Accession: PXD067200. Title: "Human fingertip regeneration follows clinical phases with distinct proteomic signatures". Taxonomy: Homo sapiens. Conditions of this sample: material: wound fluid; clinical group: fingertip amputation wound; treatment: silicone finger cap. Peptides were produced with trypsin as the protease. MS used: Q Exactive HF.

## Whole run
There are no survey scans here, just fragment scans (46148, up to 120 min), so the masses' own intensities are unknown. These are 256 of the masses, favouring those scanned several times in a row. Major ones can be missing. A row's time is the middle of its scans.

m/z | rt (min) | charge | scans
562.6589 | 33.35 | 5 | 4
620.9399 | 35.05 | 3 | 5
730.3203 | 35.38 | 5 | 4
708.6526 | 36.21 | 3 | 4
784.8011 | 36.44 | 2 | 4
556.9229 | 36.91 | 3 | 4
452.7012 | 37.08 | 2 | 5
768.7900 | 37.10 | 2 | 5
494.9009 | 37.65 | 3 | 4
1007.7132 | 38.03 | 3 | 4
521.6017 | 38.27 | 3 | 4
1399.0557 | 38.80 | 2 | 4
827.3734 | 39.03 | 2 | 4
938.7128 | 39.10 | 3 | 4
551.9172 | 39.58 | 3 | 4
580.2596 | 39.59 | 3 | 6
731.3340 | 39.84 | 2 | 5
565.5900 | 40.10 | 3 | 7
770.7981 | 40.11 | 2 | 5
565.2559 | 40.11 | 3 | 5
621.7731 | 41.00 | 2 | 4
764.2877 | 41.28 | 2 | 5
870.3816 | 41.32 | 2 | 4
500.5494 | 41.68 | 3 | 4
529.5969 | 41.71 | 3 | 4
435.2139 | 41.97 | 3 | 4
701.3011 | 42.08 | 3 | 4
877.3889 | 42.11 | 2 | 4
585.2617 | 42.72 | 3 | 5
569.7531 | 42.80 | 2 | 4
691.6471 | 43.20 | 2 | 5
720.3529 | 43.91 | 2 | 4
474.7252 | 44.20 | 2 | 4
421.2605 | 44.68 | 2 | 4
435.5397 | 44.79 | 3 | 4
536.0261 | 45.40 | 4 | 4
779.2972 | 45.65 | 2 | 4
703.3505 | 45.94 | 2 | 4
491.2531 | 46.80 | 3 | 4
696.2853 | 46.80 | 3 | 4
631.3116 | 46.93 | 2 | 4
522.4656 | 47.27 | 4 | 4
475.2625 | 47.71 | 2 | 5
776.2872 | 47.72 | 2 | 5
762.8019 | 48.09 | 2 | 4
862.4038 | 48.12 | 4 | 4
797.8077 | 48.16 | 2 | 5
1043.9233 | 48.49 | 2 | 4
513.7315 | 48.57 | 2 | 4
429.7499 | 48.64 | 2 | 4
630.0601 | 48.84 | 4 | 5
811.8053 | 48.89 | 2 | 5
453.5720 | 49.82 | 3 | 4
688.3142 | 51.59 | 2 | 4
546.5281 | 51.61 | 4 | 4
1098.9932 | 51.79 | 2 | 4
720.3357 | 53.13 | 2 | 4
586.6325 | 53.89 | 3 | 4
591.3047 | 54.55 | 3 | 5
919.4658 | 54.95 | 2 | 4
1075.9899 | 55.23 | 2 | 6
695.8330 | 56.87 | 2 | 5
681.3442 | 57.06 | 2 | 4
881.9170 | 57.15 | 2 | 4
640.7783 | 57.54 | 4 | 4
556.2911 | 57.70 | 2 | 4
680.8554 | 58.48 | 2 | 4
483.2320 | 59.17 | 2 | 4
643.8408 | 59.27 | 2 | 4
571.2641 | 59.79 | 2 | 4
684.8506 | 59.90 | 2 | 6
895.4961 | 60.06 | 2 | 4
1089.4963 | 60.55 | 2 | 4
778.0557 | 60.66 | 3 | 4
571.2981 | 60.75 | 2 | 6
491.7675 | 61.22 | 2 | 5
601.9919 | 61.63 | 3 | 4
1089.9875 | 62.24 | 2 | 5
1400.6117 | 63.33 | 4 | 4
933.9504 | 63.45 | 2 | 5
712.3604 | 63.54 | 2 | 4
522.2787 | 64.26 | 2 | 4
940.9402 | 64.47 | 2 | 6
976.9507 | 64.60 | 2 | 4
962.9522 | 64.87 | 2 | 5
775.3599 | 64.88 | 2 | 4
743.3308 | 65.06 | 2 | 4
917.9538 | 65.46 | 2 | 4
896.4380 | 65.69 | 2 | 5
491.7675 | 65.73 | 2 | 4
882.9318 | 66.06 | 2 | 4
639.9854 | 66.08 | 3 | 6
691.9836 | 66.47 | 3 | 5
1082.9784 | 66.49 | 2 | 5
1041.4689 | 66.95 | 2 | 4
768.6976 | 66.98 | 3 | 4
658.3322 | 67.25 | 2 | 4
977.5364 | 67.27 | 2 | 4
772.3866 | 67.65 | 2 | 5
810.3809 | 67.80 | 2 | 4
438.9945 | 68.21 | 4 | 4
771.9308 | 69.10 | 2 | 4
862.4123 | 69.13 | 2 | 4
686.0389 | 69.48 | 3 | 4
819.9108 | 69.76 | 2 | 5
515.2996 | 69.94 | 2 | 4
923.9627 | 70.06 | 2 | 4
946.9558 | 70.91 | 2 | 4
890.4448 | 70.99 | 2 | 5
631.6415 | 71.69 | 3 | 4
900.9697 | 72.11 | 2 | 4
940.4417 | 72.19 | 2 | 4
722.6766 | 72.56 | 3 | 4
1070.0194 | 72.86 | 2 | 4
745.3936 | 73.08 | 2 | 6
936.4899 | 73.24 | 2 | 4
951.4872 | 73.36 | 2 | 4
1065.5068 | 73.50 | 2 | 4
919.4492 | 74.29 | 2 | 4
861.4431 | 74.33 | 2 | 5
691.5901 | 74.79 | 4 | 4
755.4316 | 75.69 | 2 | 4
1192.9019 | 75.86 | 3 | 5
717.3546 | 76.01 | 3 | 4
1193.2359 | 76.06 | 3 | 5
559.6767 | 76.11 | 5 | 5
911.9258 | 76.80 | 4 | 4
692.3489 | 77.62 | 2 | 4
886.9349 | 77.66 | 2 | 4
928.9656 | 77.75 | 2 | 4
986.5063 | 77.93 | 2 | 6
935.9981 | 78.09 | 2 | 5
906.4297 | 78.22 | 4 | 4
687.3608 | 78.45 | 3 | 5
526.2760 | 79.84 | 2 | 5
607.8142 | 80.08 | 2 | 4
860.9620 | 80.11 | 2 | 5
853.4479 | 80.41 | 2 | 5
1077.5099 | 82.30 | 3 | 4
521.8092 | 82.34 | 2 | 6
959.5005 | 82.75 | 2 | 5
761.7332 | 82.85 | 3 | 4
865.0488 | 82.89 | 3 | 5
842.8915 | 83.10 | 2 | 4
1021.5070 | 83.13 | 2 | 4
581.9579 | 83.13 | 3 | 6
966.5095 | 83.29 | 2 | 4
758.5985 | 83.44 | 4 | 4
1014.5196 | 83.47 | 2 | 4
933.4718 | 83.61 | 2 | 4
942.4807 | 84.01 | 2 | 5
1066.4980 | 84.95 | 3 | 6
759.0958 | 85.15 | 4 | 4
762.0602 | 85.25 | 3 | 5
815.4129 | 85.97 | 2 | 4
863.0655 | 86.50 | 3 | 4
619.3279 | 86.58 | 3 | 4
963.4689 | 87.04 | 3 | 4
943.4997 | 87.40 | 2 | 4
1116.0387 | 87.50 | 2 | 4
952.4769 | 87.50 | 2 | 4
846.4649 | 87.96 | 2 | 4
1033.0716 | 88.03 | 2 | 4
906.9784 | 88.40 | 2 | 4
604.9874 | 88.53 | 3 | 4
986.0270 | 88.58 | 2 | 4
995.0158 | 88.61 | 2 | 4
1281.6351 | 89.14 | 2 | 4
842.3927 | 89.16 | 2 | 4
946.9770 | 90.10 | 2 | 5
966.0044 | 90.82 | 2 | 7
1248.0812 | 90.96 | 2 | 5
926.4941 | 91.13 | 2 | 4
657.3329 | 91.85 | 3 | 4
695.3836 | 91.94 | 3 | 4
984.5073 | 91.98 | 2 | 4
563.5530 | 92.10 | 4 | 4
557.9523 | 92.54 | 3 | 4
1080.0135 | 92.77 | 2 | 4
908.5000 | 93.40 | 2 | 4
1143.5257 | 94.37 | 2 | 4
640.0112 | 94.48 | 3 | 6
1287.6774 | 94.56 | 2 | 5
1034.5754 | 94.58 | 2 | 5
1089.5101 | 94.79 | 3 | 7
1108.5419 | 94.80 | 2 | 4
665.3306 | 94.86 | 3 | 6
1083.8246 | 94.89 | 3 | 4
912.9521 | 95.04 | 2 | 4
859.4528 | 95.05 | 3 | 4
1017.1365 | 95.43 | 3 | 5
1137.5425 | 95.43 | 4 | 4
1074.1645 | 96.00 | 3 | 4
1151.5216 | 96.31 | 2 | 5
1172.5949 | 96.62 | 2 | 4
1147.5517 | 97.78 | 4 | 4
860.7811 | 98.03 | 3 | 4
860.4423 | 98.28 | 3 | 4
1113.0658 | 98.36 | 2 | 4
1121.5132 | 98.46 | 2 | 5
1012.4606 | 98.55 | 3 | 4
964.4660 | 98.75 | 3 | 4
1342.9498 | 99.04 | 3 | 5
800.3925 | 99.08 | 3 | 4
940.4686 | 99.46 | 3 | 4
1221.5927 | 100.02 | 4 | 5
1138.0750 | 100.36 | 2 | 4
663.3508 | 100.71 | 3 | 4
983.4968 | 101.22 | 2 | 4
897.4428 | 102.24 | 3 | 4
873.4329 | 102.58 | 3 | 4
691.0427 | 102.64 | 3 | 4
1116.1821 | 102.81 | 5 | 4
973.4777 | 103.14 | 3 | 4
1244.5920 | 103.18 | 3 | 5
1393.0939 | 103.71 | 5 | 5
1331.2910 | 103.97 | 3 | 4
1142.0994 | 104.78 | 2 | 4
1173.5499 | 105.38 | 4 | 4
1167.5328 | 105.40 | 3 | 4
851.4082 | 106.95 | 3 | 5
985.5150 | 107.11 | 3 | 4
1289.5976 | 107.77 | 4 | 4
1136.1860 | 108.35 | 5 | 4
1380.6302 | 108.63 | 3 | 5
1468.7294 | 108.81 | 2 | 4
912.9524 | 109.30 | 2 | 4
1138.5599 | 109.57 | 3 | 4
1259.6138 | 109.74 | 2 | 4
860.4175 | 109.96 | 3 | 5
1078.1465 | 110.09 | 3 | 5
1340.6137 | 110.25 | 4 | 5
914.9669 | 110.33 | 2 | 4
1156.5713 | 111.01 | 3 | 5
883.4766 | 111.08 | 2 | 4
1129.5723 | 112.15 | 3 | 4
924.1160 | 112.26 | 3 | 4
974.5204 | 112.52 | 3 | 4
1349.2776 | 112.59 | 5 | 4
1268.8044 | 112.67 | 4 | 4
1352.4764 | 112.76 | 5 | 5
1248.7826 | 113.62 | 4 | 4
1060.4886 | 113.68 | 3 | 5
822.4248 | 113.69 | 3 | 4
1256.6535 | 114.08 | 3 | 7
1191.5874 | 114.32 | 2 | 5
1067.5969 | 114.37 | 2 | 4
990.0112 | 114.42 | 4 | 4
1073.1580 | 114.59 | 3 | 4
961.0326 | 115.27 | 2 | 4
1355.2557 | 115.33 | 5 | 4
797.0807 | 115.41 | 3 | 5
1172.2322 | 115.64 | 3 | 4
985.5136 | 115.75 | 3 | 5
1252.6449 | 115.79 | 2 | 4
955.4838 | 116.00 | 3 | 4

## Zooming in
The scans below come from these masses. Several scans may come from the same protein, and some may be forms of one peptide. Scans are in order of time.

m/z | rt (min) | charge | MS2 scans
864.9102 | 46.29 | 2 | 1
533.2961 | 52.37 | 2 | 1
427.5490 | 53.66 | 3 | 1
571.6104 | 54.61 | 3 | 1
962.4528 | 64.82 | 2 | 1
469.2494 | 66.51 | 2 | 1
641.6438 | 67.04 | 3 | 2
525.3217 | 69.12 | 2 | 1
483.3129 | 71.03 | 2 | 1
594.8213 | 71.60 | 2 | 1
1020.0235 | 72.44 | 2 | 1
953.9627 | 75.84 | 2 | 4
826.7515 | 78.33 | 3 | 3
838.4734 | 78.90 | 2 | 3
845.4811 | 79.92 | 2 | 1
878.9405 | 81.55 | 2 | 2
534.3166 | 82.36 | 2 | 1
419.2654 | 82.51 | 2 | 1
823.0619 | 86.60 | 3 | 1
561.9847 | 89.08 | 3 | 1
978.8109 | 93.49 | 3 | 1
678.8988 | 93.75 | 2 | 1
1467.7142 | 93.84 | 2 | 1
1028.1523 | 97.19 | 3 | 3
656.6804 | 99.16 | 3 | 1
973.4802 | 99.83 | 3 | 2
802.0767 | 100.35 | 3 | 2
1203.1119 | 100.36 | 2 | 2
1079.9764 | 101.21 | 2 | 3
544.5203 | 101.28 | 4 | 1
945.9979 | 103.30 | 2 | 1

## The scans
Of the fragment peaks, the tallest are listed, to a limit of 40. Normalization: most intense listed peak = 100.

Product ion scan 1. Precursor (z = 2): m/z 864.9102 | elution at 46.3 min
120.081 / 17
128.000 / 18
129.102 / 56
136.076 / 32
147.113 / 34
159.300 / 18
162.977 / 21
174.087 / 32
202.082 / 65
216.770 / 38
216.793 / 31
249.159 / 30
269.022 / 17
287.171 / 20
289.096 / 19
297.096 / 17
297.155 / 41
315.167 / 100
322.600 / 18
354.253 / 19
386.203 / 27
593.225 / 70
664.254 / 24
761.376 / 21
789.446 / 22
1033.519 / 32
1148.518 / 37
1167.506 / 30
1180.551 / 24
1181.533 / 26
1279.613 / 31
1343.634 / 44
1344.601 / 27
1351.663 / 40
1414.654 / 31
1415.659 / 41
Peptide: NSIAYM[+15.9949]DEETGNLKK [0.99]
From: Collagen alpha-2(I) chain (COL1A2, P08123)
Ions assigned:
mz,ion
129.102,y1-H2O
136.076,Imm-Y
147.113,y1
174.087,a2
202.082,b2
287.171,a3
297.155,b3-H2O
315.167,b3
386.203,b4
789.446,y7
1033.519,y9
1180.551,y10
1279.613,y11-CH4SO
1414.654,y12
1415.659,y12 13C

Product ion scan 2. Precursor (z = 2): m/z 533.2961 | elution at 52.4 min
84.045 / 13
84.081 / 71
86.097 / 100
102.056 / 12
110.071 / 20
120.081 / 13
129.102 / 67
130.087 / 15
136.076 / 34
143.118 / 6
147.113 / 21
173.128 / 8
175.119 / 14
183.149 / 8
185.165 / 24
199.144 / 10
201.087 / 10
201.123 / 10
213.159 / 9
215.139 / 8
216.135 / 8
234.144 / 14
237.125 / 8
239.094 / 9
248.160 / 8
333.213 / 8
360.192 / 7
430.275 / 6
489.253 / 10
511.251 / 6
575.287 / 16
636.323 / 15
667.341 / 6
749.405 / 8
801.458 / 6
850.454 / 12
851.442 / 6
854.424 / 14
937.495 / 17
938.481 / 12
Peptide: KSTLFWGAR [0.99]
From: Gasdermin-A (GSDMA, Q96QA5)
Ions assigned:
mz,ion
84.081,Imm-K-NH3
86.097,Imm-L/I
120.081,Imm-F
175.119,y1
216.135,b2
489.253,y4
636.323,y5
749.405,y6
850.454,y7
937.495,y8

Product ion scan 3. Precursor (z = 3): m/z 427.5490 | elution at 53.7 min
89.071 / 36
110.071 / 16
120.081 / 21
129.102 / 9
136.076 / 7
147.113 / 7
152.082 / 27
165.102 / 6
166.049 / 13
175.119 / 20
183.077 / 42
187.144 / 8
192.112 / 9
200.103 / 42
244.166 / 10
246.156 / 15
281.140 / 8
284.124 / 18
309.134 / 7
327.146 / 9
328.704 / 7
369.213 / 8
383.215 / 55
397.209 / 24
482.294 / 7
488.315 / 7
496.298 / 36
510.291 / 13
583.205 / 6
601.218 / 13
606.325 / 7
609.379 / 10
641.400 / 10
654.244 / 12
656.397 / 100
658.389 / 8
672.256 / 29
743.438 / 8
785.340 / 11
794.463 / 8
Peptide: [+42.0106]-HFC[+57.0215]GGALIHAR [0.85]
From: Azurocidin (AZU1, P20160)
Ions assigned:
mz,ion
110.071,Imm-H
120.081,Imm-F
152.082,a1
175.119,y1
192.112,y3(2+)
246.156,y2
309.134,b2-H2O
327.146,b2
383.215,y3
496.298,y4
583.205,b5-H2O
601.218,b5
609.379,y5
654.244,b6-H2O
672.256,b6
785.340,b7
794.463,y8

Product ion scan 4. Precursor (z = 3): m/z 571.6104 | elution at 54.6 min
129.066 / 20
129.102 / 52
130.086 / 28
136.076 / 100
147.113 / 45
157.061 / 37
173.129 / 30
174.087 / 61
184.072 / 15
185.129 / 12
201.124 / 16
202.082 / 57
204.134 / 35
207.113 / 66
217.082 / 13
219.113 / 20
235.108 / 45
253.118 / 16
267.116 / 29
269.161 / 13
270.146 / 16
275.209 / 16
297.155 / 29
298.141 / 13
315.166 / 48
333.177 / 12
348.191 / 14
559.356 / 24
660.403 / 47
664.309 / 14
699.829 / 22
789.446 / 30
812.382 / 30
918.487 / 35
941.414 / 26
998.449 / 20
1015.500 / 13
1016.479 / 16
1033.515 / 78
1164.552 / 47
Against scan 1, the neutral mass is about 16.00 Da lighter. Recurring here: scan 1's b2, b3, y1, y7 and y9. Moved by the same mass: scan 1's y10 to 1164.552.
Peptide: NSIAYMDEETGNLKK [0.99]
From: Collagen alpha-2(I) chain (COL1A2, P08123)
Ions assigned:
mz,ion
129.102,y1-H2O
130.086,y1-NH3
136.076,Imm-Y
147.113,y1
173.129,int(SI-CO)
174.087,a2
184.072,b2-H2O
185.129,int(IA)
201.124,int(SI)
202.082,b2
207.113,int(AY-CO)
235.108,int(AY)
275.209,y2
297.155,b3-H2O
298.141,b3-NH3
315.166,b3
348.191,int(IAY)
559.356,y5
660.403,y6
664.309,y11(2+)
699.829,y12(2+)
789.446,y7
918.487,y8
1015.500,y9-H2O
1016.479,y9-NH3
1033.515,y9
1164.552,y10

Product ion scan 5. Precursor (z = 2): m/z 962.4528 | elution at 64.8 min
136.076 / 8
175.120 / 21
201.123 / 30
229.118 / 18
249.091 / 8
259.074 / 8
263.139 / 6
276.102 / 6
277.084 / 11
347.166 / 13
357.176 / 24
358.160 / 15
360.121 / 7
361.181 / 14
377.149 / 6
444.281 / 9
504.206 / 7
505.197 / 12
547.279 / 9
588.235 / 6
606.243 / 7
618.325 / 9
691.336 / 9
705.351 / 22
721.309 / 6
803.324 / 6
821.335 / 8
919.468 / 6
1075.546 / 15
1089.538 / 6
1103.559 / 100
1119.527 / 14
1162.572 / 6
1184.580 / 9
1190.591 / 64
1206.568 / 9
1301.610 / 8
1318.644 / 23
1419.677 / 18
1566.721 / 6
Peptide: DIQ[+0.9840]M[+15.9949]TQTPSSLSASLGDR [0.98]
Ions assigned:
mz,ion
175.120,y1
201.123,a2
229.118,b2
249.091,int(M[+15.9949]T)
277.084,int(Q[+0.9840]M[+15.9949])
347.166,y3
358.160,b3
377.149,int(M[+15.9949]TQ)
505.197,b4
547.279,y5
588.235,b5-H2O
606.243,b5
618.325,y6
705.351,y7
1089.538,y11
1190.591,y12
1301.610,y13-NH3
1318.644,y13
1566.721,y15

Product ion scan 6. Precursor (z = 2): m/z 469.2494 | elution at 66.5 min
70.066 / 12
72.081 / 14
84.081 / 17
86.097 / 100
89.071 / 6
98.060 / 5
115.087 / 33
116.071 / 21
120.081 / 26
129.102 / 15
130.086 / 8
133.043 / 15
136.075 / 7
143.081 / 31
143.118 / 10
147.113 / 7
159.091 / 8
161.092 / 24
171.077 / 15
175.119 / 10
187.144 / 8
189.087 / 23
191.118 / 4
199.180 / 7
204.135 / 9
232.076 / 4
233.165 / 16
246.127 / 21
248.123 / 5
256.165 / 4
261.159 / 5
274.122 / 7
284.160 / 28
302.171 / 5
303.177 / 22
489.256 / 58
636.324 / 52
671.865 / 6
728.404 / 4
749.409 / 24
Compared with scan 2, the neutral mass is about 128.09 Da lighter. Shared peaks include scan 2's y1, y4, y5 and y6.
Peptide: STLFWGAR [0.99]
From: Gasdermin-A (GSDMA, Q96QA5)
Ions assigned:
mz,ion
86.097,Imm-L/I
120.081,Imm-F
159.091,Imm-W
161.092,a2
171.077,b2-H2O
175.119,y1
189.087,b2
233.165,int(LF-CO)
261.159,int(LF)
284.160,b3-H2O
302.171,b3
303.177,y3
489.256,y4
636.324,y5
749.409,y6

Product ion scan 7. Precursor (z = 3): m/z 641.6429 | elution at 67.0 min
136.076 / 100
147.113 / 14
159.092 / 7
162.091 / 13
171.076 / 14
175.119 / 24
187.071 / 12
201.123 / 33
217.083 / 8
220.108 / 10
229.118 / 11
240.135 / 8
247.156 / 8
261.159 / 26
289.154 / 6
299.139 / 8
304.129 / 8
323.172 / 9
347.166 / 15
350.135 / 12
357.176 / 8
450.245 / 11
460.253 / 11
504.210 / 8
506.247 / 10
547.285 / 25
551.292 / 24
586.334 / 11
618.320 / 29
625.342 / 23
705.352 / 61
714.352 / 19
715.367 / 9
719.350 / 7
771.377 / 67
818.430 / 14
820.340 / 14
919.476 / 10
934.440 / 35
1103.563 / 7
Against scan 5, this peptide measures about 0.98 Da lighter. Recurring here: scan 5's b2, y1, y3, y5, y6 and y7. Shifted by that mass: that scan's b3 to 357.176, b4 to 504.210.
Peptide: DIQM[+15.9949]TQTPSSLSASLGDR [0.99]
Ions assigned:
mz,ion
175.119,y1
201.123,a2
229.118,b2
347.166,y3
357.176,b3
460.253,y4
504.210,b4
547.285,y5
618.320,y6
705.352,y7
818.430,y8
Likely interfering peptide: EGYYGYTGAFR (2+), giving b2 187.071, b3 350.135, y4 450.245, y5 551.292, y6 714.352, y7 771.377, y8 934.440

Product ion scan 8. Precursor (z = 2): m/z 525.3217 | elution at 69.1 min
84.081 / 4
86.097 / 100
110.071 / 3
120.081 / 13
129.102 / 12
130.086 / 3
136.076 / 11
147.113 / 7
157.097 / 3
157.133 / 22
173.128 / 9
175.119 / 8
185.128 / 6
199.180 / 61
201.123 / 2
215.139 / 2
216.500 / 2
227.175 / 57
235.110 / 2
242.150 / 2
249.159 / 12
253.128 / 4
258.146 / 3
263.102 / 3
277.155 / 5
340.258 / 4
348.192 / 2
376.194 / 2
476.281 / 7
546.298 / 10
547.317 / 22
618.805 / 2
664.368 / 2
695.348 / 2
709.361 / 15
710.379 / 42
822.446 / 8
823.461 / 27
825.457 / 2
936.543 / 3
Peptide: not identified

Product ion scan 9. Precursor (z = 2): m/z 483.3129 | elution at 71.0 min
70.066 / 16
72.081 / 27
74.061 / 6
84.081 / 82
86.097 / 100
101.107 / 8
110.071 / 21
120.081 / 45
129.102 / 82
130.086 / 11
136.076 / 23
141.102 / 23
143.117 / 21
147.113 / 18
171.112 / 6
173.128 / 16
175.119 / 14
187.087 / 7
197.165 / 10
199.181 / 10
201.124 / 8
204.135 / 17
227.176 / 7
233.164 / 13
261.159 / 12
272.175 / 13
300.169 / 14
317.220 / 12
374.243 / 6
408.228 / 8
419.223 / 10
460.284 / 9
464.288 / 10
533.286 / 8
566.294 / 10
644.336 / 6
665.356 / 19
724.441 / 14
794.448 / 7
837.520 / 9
Peptide: KLFIFLGK [0.99]
From: Epidermal retinol dehydrogenase 2 (SDR16C5, Q8N3Y7)
Ions assigned:
mz,ion
84.081,Imm-K-NH3
86.097,Imm-L/I
101.107,a1
120.081,Imm-F
129.102,y1-H2O
130.086,y1-NH3
147.113,y1
204.135,y2
317.220,y3
374.243,int(LFI)
408.228,int(FIF)
464.288,y4
724.441,y6
837.520,y7

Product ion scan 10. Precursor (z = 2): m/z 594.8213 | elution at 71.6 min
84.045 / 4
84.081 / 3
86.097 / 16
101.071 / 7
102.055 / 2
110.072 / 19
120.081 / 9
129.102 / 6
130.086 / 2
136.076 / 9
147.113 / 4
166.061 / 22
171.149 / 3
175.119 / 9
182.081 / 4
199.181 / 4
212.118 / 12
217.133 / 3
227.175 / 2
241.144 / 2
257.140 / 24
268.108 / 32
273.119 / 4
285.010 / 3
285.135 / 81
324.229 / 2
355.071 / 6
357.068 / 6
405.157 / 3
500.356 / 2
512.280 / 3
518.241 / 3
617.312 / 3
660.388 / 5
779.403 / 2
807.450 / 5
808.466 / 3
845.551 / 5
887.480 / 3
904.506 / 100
Peptide: FHPFC[+57.0215]LVLR [0.99]
From: Gasdermin-A (GSDMA, Q96QA5)
Ions assigned:
mz,ion
86.097,Imm-L/I
110.072,Imm-H
120.081,Imm-F
175.119,y1
257.140,a2
285.135,b2
405.157,int(PFC[+57.0215])
500.356,y4
518.241,int(PFC[+57.0215]L)
617.312,int(PFC[+57.0215]LV)
660.388,y5
807.450,y6
887.480,y7-NH3
904.506,y7

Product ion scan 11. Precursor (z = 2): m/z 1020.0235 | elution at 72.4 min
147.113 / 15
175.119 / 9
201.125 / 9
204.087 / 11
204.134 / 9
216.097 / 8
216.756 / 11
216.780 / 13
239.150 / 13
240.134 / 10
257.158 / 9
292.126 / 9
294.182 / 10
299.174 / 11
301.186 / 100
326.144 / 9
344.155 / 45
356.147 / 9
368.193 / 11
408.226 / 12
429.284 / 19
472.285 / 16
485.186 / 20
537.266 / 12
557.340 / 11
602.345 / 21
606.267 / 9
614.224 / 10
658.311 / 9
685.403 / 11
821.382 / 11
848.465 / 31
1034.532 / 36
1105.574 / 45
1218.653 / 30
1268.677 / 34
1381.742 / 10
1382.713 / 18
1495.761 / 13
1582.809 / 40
Peptide: ASQGISNYLAWYQQKPGK [0.98]
From: Immunoglobulin kappa variable 1-27 (IGKV1-27, A0A075B6S5)
Ions assigned:
mz,ion
147.113,y1
201.125,int(IS)
204.134,y2
216.097,int(SQ)
257.158,int(QK)
292.126,int(YQ)
299.174,int(QGI)
301.186,y3
326.144,b4-H2O
344.155,b4
429.284,y4
557.340,y5
606.267,int(WYQQ)
658.311,b7
685.403,y6
821.382,b8
848.465,y7
1034.532,y8
1105.574,y9
1218.653,y10
1381.742,y11
1495.761,y12
1582.809,y13

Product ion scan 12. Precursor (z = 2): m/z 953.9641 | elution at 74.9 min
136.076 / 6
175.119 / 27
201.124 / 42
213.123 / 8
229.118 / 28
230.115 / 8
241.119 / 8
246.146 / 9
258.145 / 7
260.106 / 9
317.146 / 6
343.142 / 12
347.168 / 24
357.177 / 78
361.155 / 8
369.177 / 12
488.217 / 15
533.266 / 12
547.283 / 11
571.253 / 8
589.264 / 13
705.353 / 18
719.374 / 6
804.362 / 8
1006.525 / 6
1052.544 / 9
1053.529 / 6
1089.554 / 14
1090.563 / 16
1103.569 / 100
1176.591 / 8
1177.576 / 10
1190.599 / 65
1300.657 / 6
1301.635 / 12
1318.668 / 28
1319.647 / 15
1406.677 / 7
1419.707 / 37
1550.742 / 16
Against scan 7, the neutral mass is about 15.99 Da lighter. The peaks in common include scan 7's b2, b3, y1, y3, y5 and y7. Shifted by that mass: scan 7's b4 to 488.217.
Peptide: DIQMTQTPSSLSASLGDR [0.99]
Ions assigned:
mz,ion
175.119,y1
201.124,a2
229.118,b2
230.115,int(TQ)
258.145,int(SLG)
260.106,int(QM)
343.142,int(QMT-H2O)
347.168,y3
357.177,b3
361.155,int(QMT)
488.217,b4
547.283,y5
571.253,b5-H2O
589.264,b5
705.353,y7
1089.554,y11
1090.563,y11 13C
1190.599,y12
1300.657,y13-H2O
1301.635,y13-NH3
1318.668,y13
1419.707,y14
1550.742,y15

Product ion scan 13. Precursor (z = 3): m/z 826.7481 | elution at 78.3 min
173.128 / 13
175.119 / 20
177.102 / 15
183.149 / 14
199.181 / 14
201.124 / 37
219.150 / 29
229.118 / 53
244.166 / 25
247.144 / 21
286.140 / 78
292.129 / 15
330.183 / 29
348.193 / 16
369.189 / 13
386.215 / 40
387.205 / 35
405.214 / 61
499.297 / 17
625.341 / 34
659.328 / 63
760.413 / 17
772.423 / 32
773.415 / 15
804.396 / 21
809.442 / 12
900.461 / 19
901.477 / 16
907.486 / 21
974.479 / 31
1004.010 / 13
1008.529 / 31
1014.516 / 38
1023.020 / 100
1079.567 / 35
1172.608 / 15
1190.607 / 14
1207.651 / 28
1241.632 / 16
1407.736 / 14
Peptide: LDGFPPGRPSPDNLNQIC[+57.0215]LPNR as its M+1 isotope [0.40]
From: Extracellular matrix protein 1 (ECM1, Q16610), if the peptide is right
Ions assigned:
mz,ion
175.119,y1
201.124,a2
229.118,b2
286.140,b3
369.189,y3-NH3
386.215,y3
387.205,int(IC[+57.0215]L)
499.297,y4
659.328,y5
772.423,y6
900.461,y7
974.479,y17(2+)
1014.516,y8
1023.020,y18(2+)
1241.632,y10

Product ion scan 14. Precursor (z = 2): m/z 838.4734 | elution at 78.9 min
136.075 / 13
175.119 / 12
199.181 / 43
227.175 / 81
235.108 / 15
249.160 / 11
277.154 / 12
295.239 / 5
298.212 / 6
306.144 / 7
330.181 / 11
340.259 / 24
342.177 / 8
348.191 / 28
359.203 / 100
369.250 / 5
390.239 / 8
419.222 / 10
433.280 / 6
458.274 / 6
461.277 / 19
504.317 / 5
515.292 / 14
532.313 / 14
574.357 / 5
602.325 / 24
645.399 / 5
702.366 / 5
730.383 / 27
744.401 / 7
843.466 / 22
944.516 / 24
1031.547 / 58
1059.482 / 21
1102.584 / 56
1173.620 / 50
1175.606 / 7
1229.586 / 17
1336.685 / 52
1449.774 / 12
Peptide: LLIYAASTLQSGVPSR [0.99]
From: Immunoglobulin kappa variable 1-27 (IGKV1-27, A0A075B6S5) (or a close relative)
Ions assigned:
mz,ion
136.075,Imm-Y
175.119,y1
199.181,a2
227.175,b2
235.108,int(YA)
249.160,int(IY-CO)
277.154,int(IY)
306.144,int(YAA)
340.259,b3
342.177,y3-NH3
348.191,int(IYA)
359.203,y3
390.239,int(LIY)
458.274,y4
461.277,int(LIYA)
515.292,y5
574.357,b5
602.325,y6
645.399,b6
730.383,y7
843.466,y8
944.516,y9
1031.547,y10
1102.584,y11
1173.620,y12
1336.685,y13
1449.774,y14

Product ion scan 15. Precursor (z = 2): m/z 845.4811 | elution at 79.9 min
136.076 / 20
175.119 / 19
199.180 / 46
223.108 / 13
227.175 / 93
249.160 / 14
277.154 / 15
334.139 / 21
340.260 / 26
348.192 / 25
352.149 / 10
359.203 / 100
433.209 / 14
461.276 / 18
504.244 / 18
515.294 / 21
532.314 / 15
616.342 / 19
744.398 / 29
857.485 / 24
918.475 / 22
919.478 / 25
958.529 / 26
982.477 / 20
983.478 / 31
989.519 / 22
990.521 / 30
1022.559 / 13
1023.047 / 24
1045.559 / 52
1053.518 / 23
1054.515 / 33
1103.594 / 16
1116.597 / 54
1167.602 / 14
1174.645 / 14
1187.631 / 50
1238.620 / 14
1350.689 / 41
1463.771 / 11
Peptide: none found

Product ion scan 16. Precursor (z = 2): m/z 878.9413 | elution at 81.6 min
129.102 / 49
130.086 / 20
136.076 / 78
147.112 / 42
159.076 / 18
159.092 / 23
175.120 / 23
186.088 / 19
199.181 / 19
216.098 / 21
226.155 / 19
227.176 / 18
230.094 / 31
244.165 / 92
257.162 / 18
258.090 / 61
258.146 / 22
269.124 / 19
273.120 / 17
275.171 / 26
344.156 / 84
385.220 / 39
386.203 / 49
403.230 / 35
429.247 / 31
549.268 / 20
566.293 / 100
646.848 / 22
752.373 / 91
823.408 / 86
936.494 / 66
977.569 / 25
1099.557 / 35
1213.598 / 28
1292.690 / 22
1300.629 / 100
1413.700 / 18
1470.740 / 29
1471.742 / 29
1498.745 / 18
Against scan 11, the neutral mass is about 282.16 Da lighter. Recurring here: scan 11's b4 and y1. Shifted by that mass: scan 11's y5 to 275.171 (y2 here), y6 to 403.230 (y3 here), y7 to 566.293 (y4 here), y8 to 752.373 (y5 here), y9 to 823.408 (y6 here).
Peptide: ASQGISNYLAWYQQK [0.99]
From: Immunoglobulin kappa variable 1-27 (IGKV1-27, A0A075B6S5)
Ions assigned:
mz,ion
129.102,y1-H2O
130.086,y1-NH3
136.076,Imm-Y
147.112,y1
159.076,b2
159.092,Imm-W
186.088,int(QG)
216.098,int(SQ)
257.162,y2-H2O
258.146,y2-NH3
269.124,b3-H2O
273.120,int(SQG)
275.171,y2
344.156,b4
385.220,y3-H2O
386.203,y3-NH3
403.230,y3
549.268,y4-NH3
566.293,y4
752.373,y5
823.408,y6
936.494,y7
1099.557,y8
1213.598,y9
1300.629,y10
1470.740,y12
1471.742,y12 13C

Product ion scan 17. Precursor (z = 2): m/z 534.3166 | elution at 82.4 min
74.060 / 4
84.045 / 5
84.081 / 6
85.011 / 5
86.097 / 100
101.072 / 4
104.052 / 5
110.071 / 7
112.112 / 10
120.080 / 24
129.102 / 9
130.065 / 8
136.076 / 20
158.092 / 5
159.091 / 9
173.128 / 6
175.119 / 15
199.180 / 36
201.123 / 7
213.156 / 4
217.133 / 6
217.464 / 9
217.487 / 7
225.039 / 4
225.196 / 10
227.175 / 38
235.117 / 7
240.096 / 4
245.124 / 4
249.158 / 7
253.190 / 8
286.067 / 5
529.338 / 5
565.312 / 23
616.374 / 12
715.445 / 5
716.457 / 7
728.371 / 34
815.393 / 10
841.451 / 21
Peptide: LILYKFDR [0.99]
From: Interleukin-12 receptor subunit beta-2 (IL12RB2, Q99665)
Ions assigned:
mz,ion
84.081,Imm-K-NH3
86.097,Imm-L/I
120.080,Imm-F
136.076,Imm-Y
158.092,y1-NH3
175.119,y1
199.180,a2
227.175,b2
565.312,y4
728.371,y5
841.451,y6

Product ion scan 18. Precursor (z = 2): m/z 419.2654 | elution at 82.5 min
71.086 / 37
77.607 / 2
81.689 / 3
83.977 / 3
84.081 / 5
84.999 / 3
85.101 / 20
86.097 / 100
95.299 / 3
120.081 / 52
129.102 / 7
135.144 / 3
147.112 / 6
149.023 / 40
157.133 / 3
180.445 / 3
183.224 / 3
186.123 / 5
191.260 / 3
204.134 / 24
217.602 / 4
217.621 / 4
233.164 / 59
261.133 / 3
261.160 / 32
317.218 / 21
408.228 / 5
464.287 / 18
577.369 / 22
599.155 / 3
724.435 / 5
Compared with scan 9, this peptide measures about 128.10 Da lighter. The peaks in common include that scan's y1, y2, y3, y4 and y6.
Peptide: LFIFLGK [0.99]
From: Epidermal retinol dehydrogenase 2 (SDR16C5, Q8N3Y7)
Ions assigned:
mz,ion
84.081,Imm-K-NH3
86.097,Imm-L/I
120.081,Imm-F
129.102,y1-H2O
147.112,y1
186.123,y2-H2O
204.134,y2
233.164,a2
261.160,b2
317.218,y3
408.228,int(FIF)
464.287,y4
577.369,y5
724.435,y6

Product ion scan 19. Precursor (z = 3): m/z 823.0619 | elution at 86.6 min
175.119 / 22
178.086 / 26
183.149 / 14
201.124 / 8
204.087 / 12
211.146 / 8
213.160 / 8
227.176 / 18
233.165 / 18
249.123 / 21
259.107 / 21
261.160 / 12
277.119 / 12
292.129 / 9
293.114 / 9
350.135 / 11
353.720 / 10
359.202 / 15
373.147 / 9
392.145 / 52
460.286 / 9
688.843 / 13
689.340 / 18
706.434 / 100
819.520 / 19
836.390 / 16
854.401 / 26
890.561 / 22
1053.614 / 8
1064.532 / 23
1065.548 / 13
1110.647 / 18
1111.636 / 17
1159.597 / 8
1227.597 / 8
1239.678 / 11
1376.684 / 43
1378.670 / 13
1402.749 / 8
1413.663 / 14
Peptide: [+42.0106]-YADLTEDQLPSC[+57.0215]ESLKDTIAR [0.40]
From: Phosphoglycerate mutase 1 (PGAM1, P18669), if the peptide is right
Ions assigned:
mz,ion
175.119,y1
178.086,a1
249.123,a2
259.107,b2-H2O
277.119,b2
392.145,b3
460.286,y4
688.843,y12(2+)
689.340,y12(2+) 13C
1376.684,y12

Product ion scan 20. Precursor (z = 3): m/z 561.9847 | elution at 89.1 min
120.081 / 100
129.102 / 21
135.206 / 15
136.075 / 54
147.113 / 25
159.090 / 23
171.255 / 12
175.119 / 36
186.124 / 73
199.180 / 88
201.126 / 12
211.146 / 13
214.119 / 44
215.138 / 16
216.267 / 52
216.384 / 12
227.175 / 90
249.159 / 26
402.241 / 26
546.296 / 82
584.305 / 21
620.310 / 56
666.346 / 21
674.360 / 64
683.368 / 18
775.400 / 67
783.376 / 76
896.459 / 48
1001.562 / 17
Peptide: NVAGEIVLITGAGSGLGR [0.90]
From: Epidermal retinol dehydrogenase 2 (SDR16C5, Q8N3Y7)
Ions assigned:
mz,ion
175.119,y1
186.124,a2
214.119,b2
402.241,y4
546.296,y6
584.305,b6
666.346,b7-NH3
674.360,y8
683.368,b7
775.400,y9
1001.562,y11

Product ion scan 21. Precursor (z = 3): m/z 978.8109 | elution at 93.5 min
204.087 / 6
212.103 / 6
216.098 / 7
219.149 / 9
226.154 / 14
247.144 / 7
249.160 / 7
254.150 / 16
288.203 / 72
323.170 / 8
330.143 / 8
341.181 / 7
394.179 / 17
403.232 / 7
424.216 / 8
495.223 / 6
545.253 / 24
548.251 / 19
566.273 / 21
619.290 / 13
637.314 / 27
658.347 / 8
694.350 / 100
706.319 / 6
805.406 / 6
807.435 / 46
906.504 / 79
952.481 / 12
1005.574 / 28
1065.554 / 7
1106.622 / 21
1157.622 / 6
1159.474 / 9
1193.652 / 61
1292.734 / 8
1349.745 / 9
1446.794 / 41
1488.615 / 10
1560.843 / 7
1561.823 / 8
Peptide: FVM[+15.9949]TAASC[+57.0215]FQSQNPGVSTVVLGAYDLR [0.99]
From: Azurocidin (AZU1, P20160)
Ions assigned:
mz,ion
212.103,int(NP)
216.098,int(QS)
219.149,a2
247.144,b2
254.150,int(PGV)
288.203,y2
330.143,int(SQN)
341.181,int(PGVS)
394.179,b3
403.232,y3
495.223,b4
548.251,b5-H2O
566.273,b5
619.290,b6-H2O
694.350,y6
706.319,b7-H2O
807.435,y7
906.504,y8
1005.574,y9
1106.622,y10
1159.474,b10
1193.652,y11
1292.734,y12
1349.745,y13
1446.794,y14
1488.615,b13
1560.843,y15

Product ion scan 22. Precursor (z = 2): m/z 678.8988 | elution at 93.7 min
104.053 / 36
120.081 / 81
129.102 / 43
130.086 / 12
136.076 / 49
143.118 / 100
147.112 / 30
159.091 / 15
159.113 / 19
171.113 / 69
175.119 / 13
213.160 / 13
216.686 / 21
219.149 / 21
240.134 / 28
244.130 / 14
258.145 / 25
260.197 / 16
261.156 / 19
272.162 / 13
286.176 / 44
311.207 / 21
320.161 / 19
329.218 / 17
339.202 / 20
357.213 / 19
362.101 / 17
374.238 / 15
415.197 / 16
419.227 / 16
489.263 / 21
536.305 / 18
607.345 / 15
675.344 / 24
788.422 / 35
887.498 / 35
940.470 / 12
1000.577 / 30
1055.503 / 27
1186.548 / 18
Peptide: LGSVLVLWDINK [0.99]
From: Epidermal retinol dehydrogenase 2 (SDR16C5, Q8N3Y7)
Ions assigned:
mz,ion
129.102,y1-H2O
130.086,y1-NH3
143.118,a2
147.112,y1
159.091,Imm-W
171.113,b2
213.160,int(VL)
240.134,b3-H2O
244.130,y2-NH3
258.145,b3
261.156,y2
329.218,a4
339.202,b4-H2O
357.213,b4
374.238,y3
415.197,int(LWD)
489.263,y4
675.344,y5
788.422,y6
887.498,y7
1000.577,y8

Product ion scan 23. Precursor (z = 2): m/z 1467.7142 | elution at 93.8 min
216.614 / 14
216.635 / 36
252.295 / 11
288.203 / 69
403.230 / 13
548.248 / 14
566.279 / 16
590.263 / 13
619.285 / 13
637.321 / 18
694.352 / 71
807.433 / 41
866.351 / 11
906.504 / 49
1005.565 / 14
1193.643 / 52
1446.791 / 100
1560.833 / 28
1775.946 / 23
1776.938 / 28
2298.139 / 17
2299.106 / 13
Same neutral mass as scan 21, in a different charge state and at about the same time. The peaks in common include scan 21's y3, y6, y7, y8, y9, y11, y14 and y15.
Peptide: FVM[+15.9949]TAASC[+57.0215]FQSQNPGVSTVVLGAYDLR [0.90]
From: Azurocidin (AZU1, P20160)
Ions assigned:
mz,ion
288.203,y2
403.230,y3
548.248,b5-H2O
619.285,b6-H2O
637.321,y5
694.352,y6
807.433,y7
866.351,b8-H2O
906.504,y8
1005.565,y9
1193.643,y11
1446.791,y14
1560.833,y15
1775.946,y17
1776.938,y17 13C
2298.139,y21

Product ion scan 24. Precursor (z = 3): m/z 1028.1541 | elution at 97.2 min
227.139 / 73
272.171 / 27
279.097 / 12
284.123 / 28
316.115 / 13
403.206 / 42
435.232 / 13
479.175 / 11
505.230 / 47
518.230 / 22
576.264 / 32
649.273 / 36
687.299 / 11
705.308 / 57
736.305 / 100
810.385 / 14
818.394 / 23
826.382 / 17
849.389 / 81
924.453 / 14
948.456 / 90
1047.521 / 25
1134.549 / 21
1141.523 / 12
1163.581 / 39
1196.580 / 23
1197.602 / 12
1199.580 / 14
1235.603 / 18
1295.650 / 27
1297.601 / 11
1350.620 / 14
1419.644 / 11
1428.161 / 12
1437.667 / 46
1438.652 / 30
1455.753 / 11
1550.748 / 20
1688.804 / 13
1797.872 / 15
Peptide: unknown

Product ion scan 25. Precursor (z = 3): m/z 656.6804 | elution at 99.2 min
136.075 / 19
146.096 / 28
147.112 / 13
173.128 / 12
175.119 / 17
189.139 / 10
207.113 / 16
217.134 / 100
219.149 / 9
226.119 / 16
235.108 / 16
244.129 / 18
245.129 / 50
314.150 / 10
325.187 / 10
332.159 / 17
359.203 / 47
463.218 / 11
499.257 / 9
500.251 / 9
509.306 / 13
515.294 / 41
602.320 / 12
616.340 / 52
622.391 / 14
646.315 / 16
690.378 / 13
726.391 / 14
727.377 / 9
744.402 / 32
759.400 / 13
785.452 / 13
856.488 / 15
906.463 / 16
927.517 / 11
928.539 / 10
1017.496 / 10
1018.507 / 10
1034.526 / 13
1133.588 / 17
Peptide: [+26.0157]-FASFIDKVQFLEQQNK [0.85]
From: Keratin, type II cytoskeletal 4 (KRT4, P19013) (or a close relative)
Ions assigned:
mz,ion
146.096,a1
147.112,y1
207.113,int(SF-CO)
217.134,a2
235.108,int(SF)
244.129,y2-NH3
245.129,b2
314.150,b3-H2O
332.159,b3
463.218,int(SFID)
500.251,y4-NH3
646.315,y5
726.391,b12(2+)
759.400,y6
906.463,y7
1017.496,y8-NH3
1018.507,y8-NH3 13C
1034.526,y8
1133.588,y9

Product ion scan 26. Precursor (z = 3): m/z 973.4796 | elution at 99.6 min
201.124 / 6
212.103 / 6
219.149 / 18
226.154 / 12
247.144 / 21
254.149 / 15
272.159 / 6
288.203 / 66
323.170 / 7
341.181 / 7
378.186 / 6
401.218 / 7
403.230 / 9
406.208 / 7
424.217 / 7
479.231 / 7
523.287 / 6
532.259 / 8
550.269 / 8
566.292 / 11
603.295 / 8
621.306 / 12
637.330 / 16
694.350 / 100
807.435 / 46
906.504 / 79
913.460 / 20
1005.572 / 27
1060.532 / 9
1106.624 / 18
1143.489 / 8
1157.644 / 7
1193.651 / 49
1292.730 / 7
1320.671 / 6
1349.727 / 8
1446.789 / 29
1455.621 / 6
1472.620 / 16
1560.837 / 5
Relative to scan 21, the neutral mass is about 15.99 Da lighter. The peaks in common include that scan's y7, y8, y9, y10, y11, y12, y14 and y15. Moved by the same mass: that scan's b3 to 378.186, b4 to 479.231, b5 to 550.269, b10 to 1143.489, b13 to 1472.620.
Peptide: FVMTAASC[+57.0215]FQSQNPGVSTVVLGAYDLR [0.99]
From: Azurocidin (AZU1, P20160)
Ions assigned:
mz,ion
201.124,int(TV)
212.103,int(NP)
219.149,a2
247.144,b2
254.149,int(PGV)
288.203,y2
341.181,int(PGVS)
378.186,b3
403.230,y3
479.231,b4
532.259,b5-H2O
550.269,b5
566.292,y4
603.295,b6-H2O
621.306,b6
637.330,y5
694.350,y6
807.435,y7
906.504,y8
1005.572,y9
1106.624,y10
1143.489,b10
1193.651,y11
1292.730,y12
1446.789,y14
1472.620,b13
1560.837,y15

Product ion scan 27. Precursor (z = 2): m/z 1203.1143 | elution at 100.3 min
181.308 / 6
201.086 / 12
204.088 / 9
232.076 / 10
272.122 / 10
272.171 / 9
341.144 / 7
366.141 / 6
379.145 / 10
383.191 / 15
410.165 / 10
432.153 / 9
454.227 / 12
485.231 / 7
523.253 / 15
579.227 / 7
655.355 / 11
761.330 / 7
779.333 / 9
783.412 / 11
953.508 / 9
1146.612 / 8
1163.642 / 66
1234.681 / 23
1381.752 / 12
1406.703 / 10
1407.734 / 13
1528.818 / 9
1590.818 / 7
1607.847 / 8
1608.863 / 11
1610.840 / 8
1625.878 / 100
Peptide: AEAC[+57.0215]FSLPFFAPLGLQGSINHK as its M+1 isotope [0.99]
From: Gasdermin-A (GSDMA, Q96QA5)
Ions assigned:
mz,ion
201.086,b2
232.076,int(AC[+57.0215])
272.122,b3
379.145,int(AC[+57.0215]F)
432.153,b4
579.227,b5
655.355,y6
761.330,b7-H2O
779.333,b7
783.412,y7
953.508,y9
1146.612,y11-NH3
1163.642,y11
1234.681,y12
1381.752,y13
1528.818,y14
1607.847,y15-H2O
1608.863,y15-NH3
1625.878,y15

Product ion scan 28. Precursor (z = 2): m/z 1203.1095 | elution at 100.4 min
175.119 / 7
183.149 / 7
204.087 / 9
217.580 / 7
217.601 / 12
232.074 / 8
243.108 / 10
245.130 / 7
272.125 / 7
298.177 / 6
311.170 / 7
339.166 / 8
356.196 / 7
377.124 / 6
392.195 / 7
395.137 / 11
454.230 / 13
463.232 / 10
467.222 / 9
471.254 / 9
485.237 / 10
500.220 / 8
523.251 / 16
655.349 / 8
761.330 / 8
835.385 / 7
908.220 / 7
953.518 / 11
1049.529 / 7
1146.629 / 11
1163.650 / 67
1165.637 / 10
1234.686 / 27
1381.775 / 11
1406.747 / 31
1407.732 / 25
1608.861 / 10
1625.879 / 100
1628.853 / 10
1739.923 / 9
Peptide: AEAC[+57.0215]FSLPFFAPLGLQGSINHK as its M+1 isotope [0.90]
From: Gasdermin-A (GSDMA, Q96QA5)
Ions assigned:
mz,ion
232.074,int(AC[+57.0215])
245.130,int(PF)
272.125,b3
298.177,int(SLP)
392.195,int(PFF)
395.137,int(C[+57.0215]FS)
463.232,int(PFFA)
655.349,y6
761.330,b7-H2O
953.518,y9
1146.629,y11-NH3
1163.650,y11
1234.686,y12
1381.775,y13
1608.861,y15-NH3
1625.879,y15

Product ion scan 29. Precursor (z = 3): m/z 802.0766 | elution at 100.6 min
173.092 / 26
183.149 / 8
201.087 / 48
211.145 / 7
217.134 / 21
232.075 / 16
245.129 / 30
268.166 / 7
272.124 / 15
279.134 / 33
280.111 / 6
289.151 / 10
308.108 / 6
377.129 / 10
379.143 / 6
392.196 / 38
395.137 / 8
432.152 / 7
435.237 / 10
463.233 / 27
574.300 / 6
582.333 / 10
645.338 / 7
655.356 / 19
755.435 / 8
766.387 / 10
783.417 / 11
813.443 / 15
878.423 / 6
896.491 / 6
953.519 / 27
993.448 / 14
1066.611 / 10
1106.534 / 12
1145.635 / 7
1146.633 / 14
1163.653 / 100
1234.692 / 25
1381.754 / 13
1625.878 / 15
Peptide: AEAC[+57.0215]FSLPFFAPLGLQGSINHK [0.99]
From: Gasdermin-A (GSDMA, Q96QA5)
Ions assigned:
mz,ion
173.092,a2
183.149,int(LP-CO)
201.087,b2
211.145,int(LP)
217.134,int(PF-CO)
232.075,int(AC[+57.0215])
245.129,int(PF)
268.166,int(PLG)
272.124,b3
280.111,int(C[+57.0215]F-CO)
308.108,int(C[+57.0215]F)
377.129,int(C[+57.0215]FS-H2O)
379.143,int(AC[+57.0215]F)
392.196,int(PFF)
395.137,int(C[+57.0215]FS)
432.152,b4
463.233,int(PFFA)
582.333,y11(2+)
655.356,y6
766.387,y7-NH3
783.417,y7
813.443,y15(2+)
896.491,y8
953.519,y9
1066.611,y10
1145.635,y11-H2O
1146.633,y11-NH3
1163.653,y11
1234.692,y12
1381.754,y13
1625.878,y15

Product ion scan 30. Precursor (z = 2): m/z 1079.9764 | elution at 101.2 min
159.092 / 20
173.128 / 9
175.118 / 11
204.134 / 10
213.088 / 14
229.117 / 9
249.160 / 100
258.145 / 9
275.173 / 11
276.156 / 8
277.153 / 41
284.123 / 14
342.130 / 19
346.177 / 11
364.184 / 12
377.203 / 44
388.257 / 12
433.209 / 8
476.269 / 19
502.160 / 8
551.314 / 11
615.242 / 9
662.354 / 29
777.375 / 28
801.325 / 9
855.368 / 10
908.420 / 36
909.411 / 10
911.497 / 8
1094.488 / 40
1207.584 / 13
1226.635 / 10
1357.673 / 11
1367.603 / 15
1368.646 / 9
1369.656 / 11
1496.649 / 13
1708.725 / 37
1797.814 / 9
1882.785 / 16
Peptide: YISSPDEC[+57.0215]LWMDWVTEK [0.99]
From: Metalloproteinase inhibitor 2 (TIMP2, P16035)
Ions assigned:
mz,ion
159.092,Imm-W
213.088,int(PD)
249.160,a2
258.145,y2-H2O
276.156,y2
277.153,b2
342.130,int(PDE)
346.177,b3-H2O
364.184,b3
377.203,y3
433.209,b4-H2O
476.269,y4
502.160,int(PDEC[+57.0215])
615.242,int(PDEC[+57.0215]L)
662.354,y5
777.375,y6
801.325,int(PDEC[+57.0215]LW)
908.420,y7
1094.488,y8
1207.584,y9
1367.603,y10
1496.649,y11
1708.725,y13
1882.785,y15

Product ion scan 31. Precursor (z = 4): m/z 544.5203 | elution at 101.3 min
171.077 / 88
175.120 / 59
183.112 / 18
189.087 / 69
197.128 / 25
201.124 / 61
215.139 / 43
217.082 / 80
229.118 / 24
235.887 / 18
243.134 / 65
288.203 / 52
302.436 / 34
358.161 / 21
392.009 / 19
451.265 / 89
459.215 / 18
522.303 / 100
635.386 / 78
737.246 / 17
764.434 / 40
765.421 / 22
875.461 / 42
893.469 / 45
Peptide: SDLEMQIESFTEELAYLR as its M+1 isotope [0.90]
From: Keratin, type I cytoskeletal 24 (KRT24, Q2M2I5) (or a close relative)
Ions assigned:
mz,ion
175.120,y1
189.087,int(ES-CO)
201.124,int(DL-CO)
215.139,int(LE-CO)
217.082,int(ES)
229.118,int(DL)
243.134,int(LE)
288.203,y2
358.161,int(DLE)
451.265,y3
522.303,y4
635.386,y5
764.434,y6
875.461,y7-H2O
893.469,y7

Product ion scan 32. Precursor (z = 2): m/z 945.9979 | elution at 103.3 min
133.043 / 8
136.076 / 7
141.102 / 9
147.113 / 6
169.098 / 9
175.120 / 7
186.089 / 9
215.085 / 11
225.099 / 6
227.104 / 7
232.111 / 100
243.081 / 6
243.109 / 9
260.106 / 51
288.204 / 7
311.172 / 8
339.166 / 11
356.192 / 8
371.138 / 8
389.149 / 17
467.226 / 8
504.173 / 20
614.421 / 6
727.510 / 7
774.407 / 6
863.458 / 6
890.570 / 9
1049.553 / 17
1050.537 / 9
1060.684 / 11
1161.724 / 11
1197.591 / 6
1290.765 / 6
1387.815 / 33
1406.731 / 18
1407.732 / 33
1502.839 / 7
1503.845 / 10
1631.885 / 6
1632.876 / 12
Peptide: C[+57.0215]VEDPETGLYLLQIIK [0.99]
From: Epiplakin (EPPK1, P58107)
Ions assigned:
mz,ion
133.043,a1
136.076,Imm-Y
147.113,y1
227.104,int(PE)
232.111,a2
260.106,b2
371.138,b3-H2O
389.149,b3
504.173,b4
614.421,y5
727.510,y6
890.570,y7
1060.684,y9
1161.724,y10
1290.765,y11
1387.815,y12
1502.839,y13
1503.845,y13 13C
1631.885,y14

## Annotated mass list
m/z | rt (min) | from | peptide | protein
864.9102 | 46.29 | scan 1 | NSIAYM[+15.9949]DEETGNLKK | COL1A2
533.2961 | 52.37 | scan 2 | KSTLFWGAR | GSDMA
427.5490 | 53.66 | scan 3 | [+42.0106]-HFC[+57.0215]GGALIHAR | AZU1
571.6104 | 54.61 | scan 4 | NSIAYMDEETGNLKK | COL1A2
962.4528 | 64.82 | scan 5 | DIQ[+0.9840]M[+15.9949]TQTPSSLSASLGDR | -
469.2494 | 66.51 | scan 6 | STLFWGAR | GSDMA
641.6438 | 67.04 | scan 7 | DIQM[+15.9949]TQTPSSLSASLGDR | -
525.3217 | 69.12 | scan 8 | unknown | -
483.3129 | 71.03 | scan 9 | KLFIFLGK | SDR16C5
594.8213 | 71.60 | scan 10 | FHPFC[+57.0215]LVLR | GSDMA
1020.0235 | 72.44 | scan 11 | ASQGISNYLAWYQQKPGK | IGKV1-27
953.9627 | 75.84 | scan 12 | DIQMTQTPSSLSASLGDR | -
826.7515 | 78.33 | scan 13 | LDGFPPGRPSPDNLNQIC[+57.0215]LPNR as its M+1 isotope (only a guess) | ECM1, if the peptide is right
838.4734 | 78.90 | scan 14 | LLIYAASTLQSGVPSR | IGKV1-27 (or a close relative)
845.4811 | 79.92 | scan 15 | unknown | -
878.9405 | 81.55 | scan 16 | ASQGISNYLAWYQQK | IGKV1-27
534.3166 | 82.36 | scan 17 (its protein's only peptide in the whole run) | LILYKFDR | IL12RB2 (rests on one peptide)
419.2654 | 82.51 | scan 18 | LFIFLGK | SDR16C5
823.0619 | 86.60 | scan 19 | [+42.0106]-YADLTEDQLPSC[+57.0215]ESLKDTIAR (only a guess) | PGAM1, if the peptide is right
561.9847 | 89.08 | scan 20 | NVAGEIVLITGAGSGLGR | SDR16C5
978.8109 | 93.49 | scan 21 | FVM[+15.9949]TAASC[+57.0215]FQSQNPGVSTVVLGAYDLR | AZU1
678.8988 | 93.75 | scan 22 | LGSVLVLWDINK | SDR16C5
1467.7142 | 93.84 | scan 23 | FVM[+15.9949]TAASC[+57.0215]FQSQNPGVSTVVLGAYDLR | AZU1
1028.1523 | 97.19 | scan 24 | unknown | -
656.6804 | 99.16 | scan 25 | [+26.0157]-FASFIDKVQFLEQQNK | KRT4 (or a close relative)
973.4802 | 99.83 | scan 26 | FVMTAASC[+57.0215]FQSQNPGVSTVVLGAYDLR | AZU1
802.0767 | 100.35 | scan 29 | AEAC[+57.0215]FSLPFFAPLGLQGSINHK | GSDMA
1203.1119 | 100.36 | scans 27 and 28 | AEAC[+57.0215]FSLPFFAPLGLQGSINHK as its M+1 isotope | GSDMA
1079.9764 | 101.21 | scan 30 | YISSPDEC[+57.0215]LWMDWVTEK | TIMP2
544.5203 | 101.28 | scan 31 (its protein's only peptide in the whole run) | SDLEMQIESFTEELAYLR as its M+1 isotope | KRT24 (or a close relative) (rests on one peptide)
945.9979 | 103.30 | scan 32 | C[+57.0215]VEDPETGLYLLQIIK | EPPK1

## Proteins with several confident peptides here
- Scans 2, 6, 10, 27, 28 and 29: 4 peptides of Gasdermin-A (GSDMA, Q96QA5). These scans cover residues 33-41, 44-52 and 171-192 of its 445 residues.
- Scans 3, 21, 23 and 26: 2 peptides of Azurocidin (AZU1, P20160). These scans cover residues 50-87 of its 251 residues.
- Scans 9, 18, 20 and 22: 4 peptides of Epidermal retinol dehydrogenase 2 (SDR16C5, Q8N3Y7). These scans cover residues 10-17, 37-54 and 63-74 of its 309 residues.
- Scans 11, 14 and 16: 3 peptides of Immunoglobulin kappa variable 1-27 (IGKV1-27, A0A075B6S5). These scans cover residues 47-64 and 68-83 of its 117 residues. 1 of the peptides could also come from a close relative.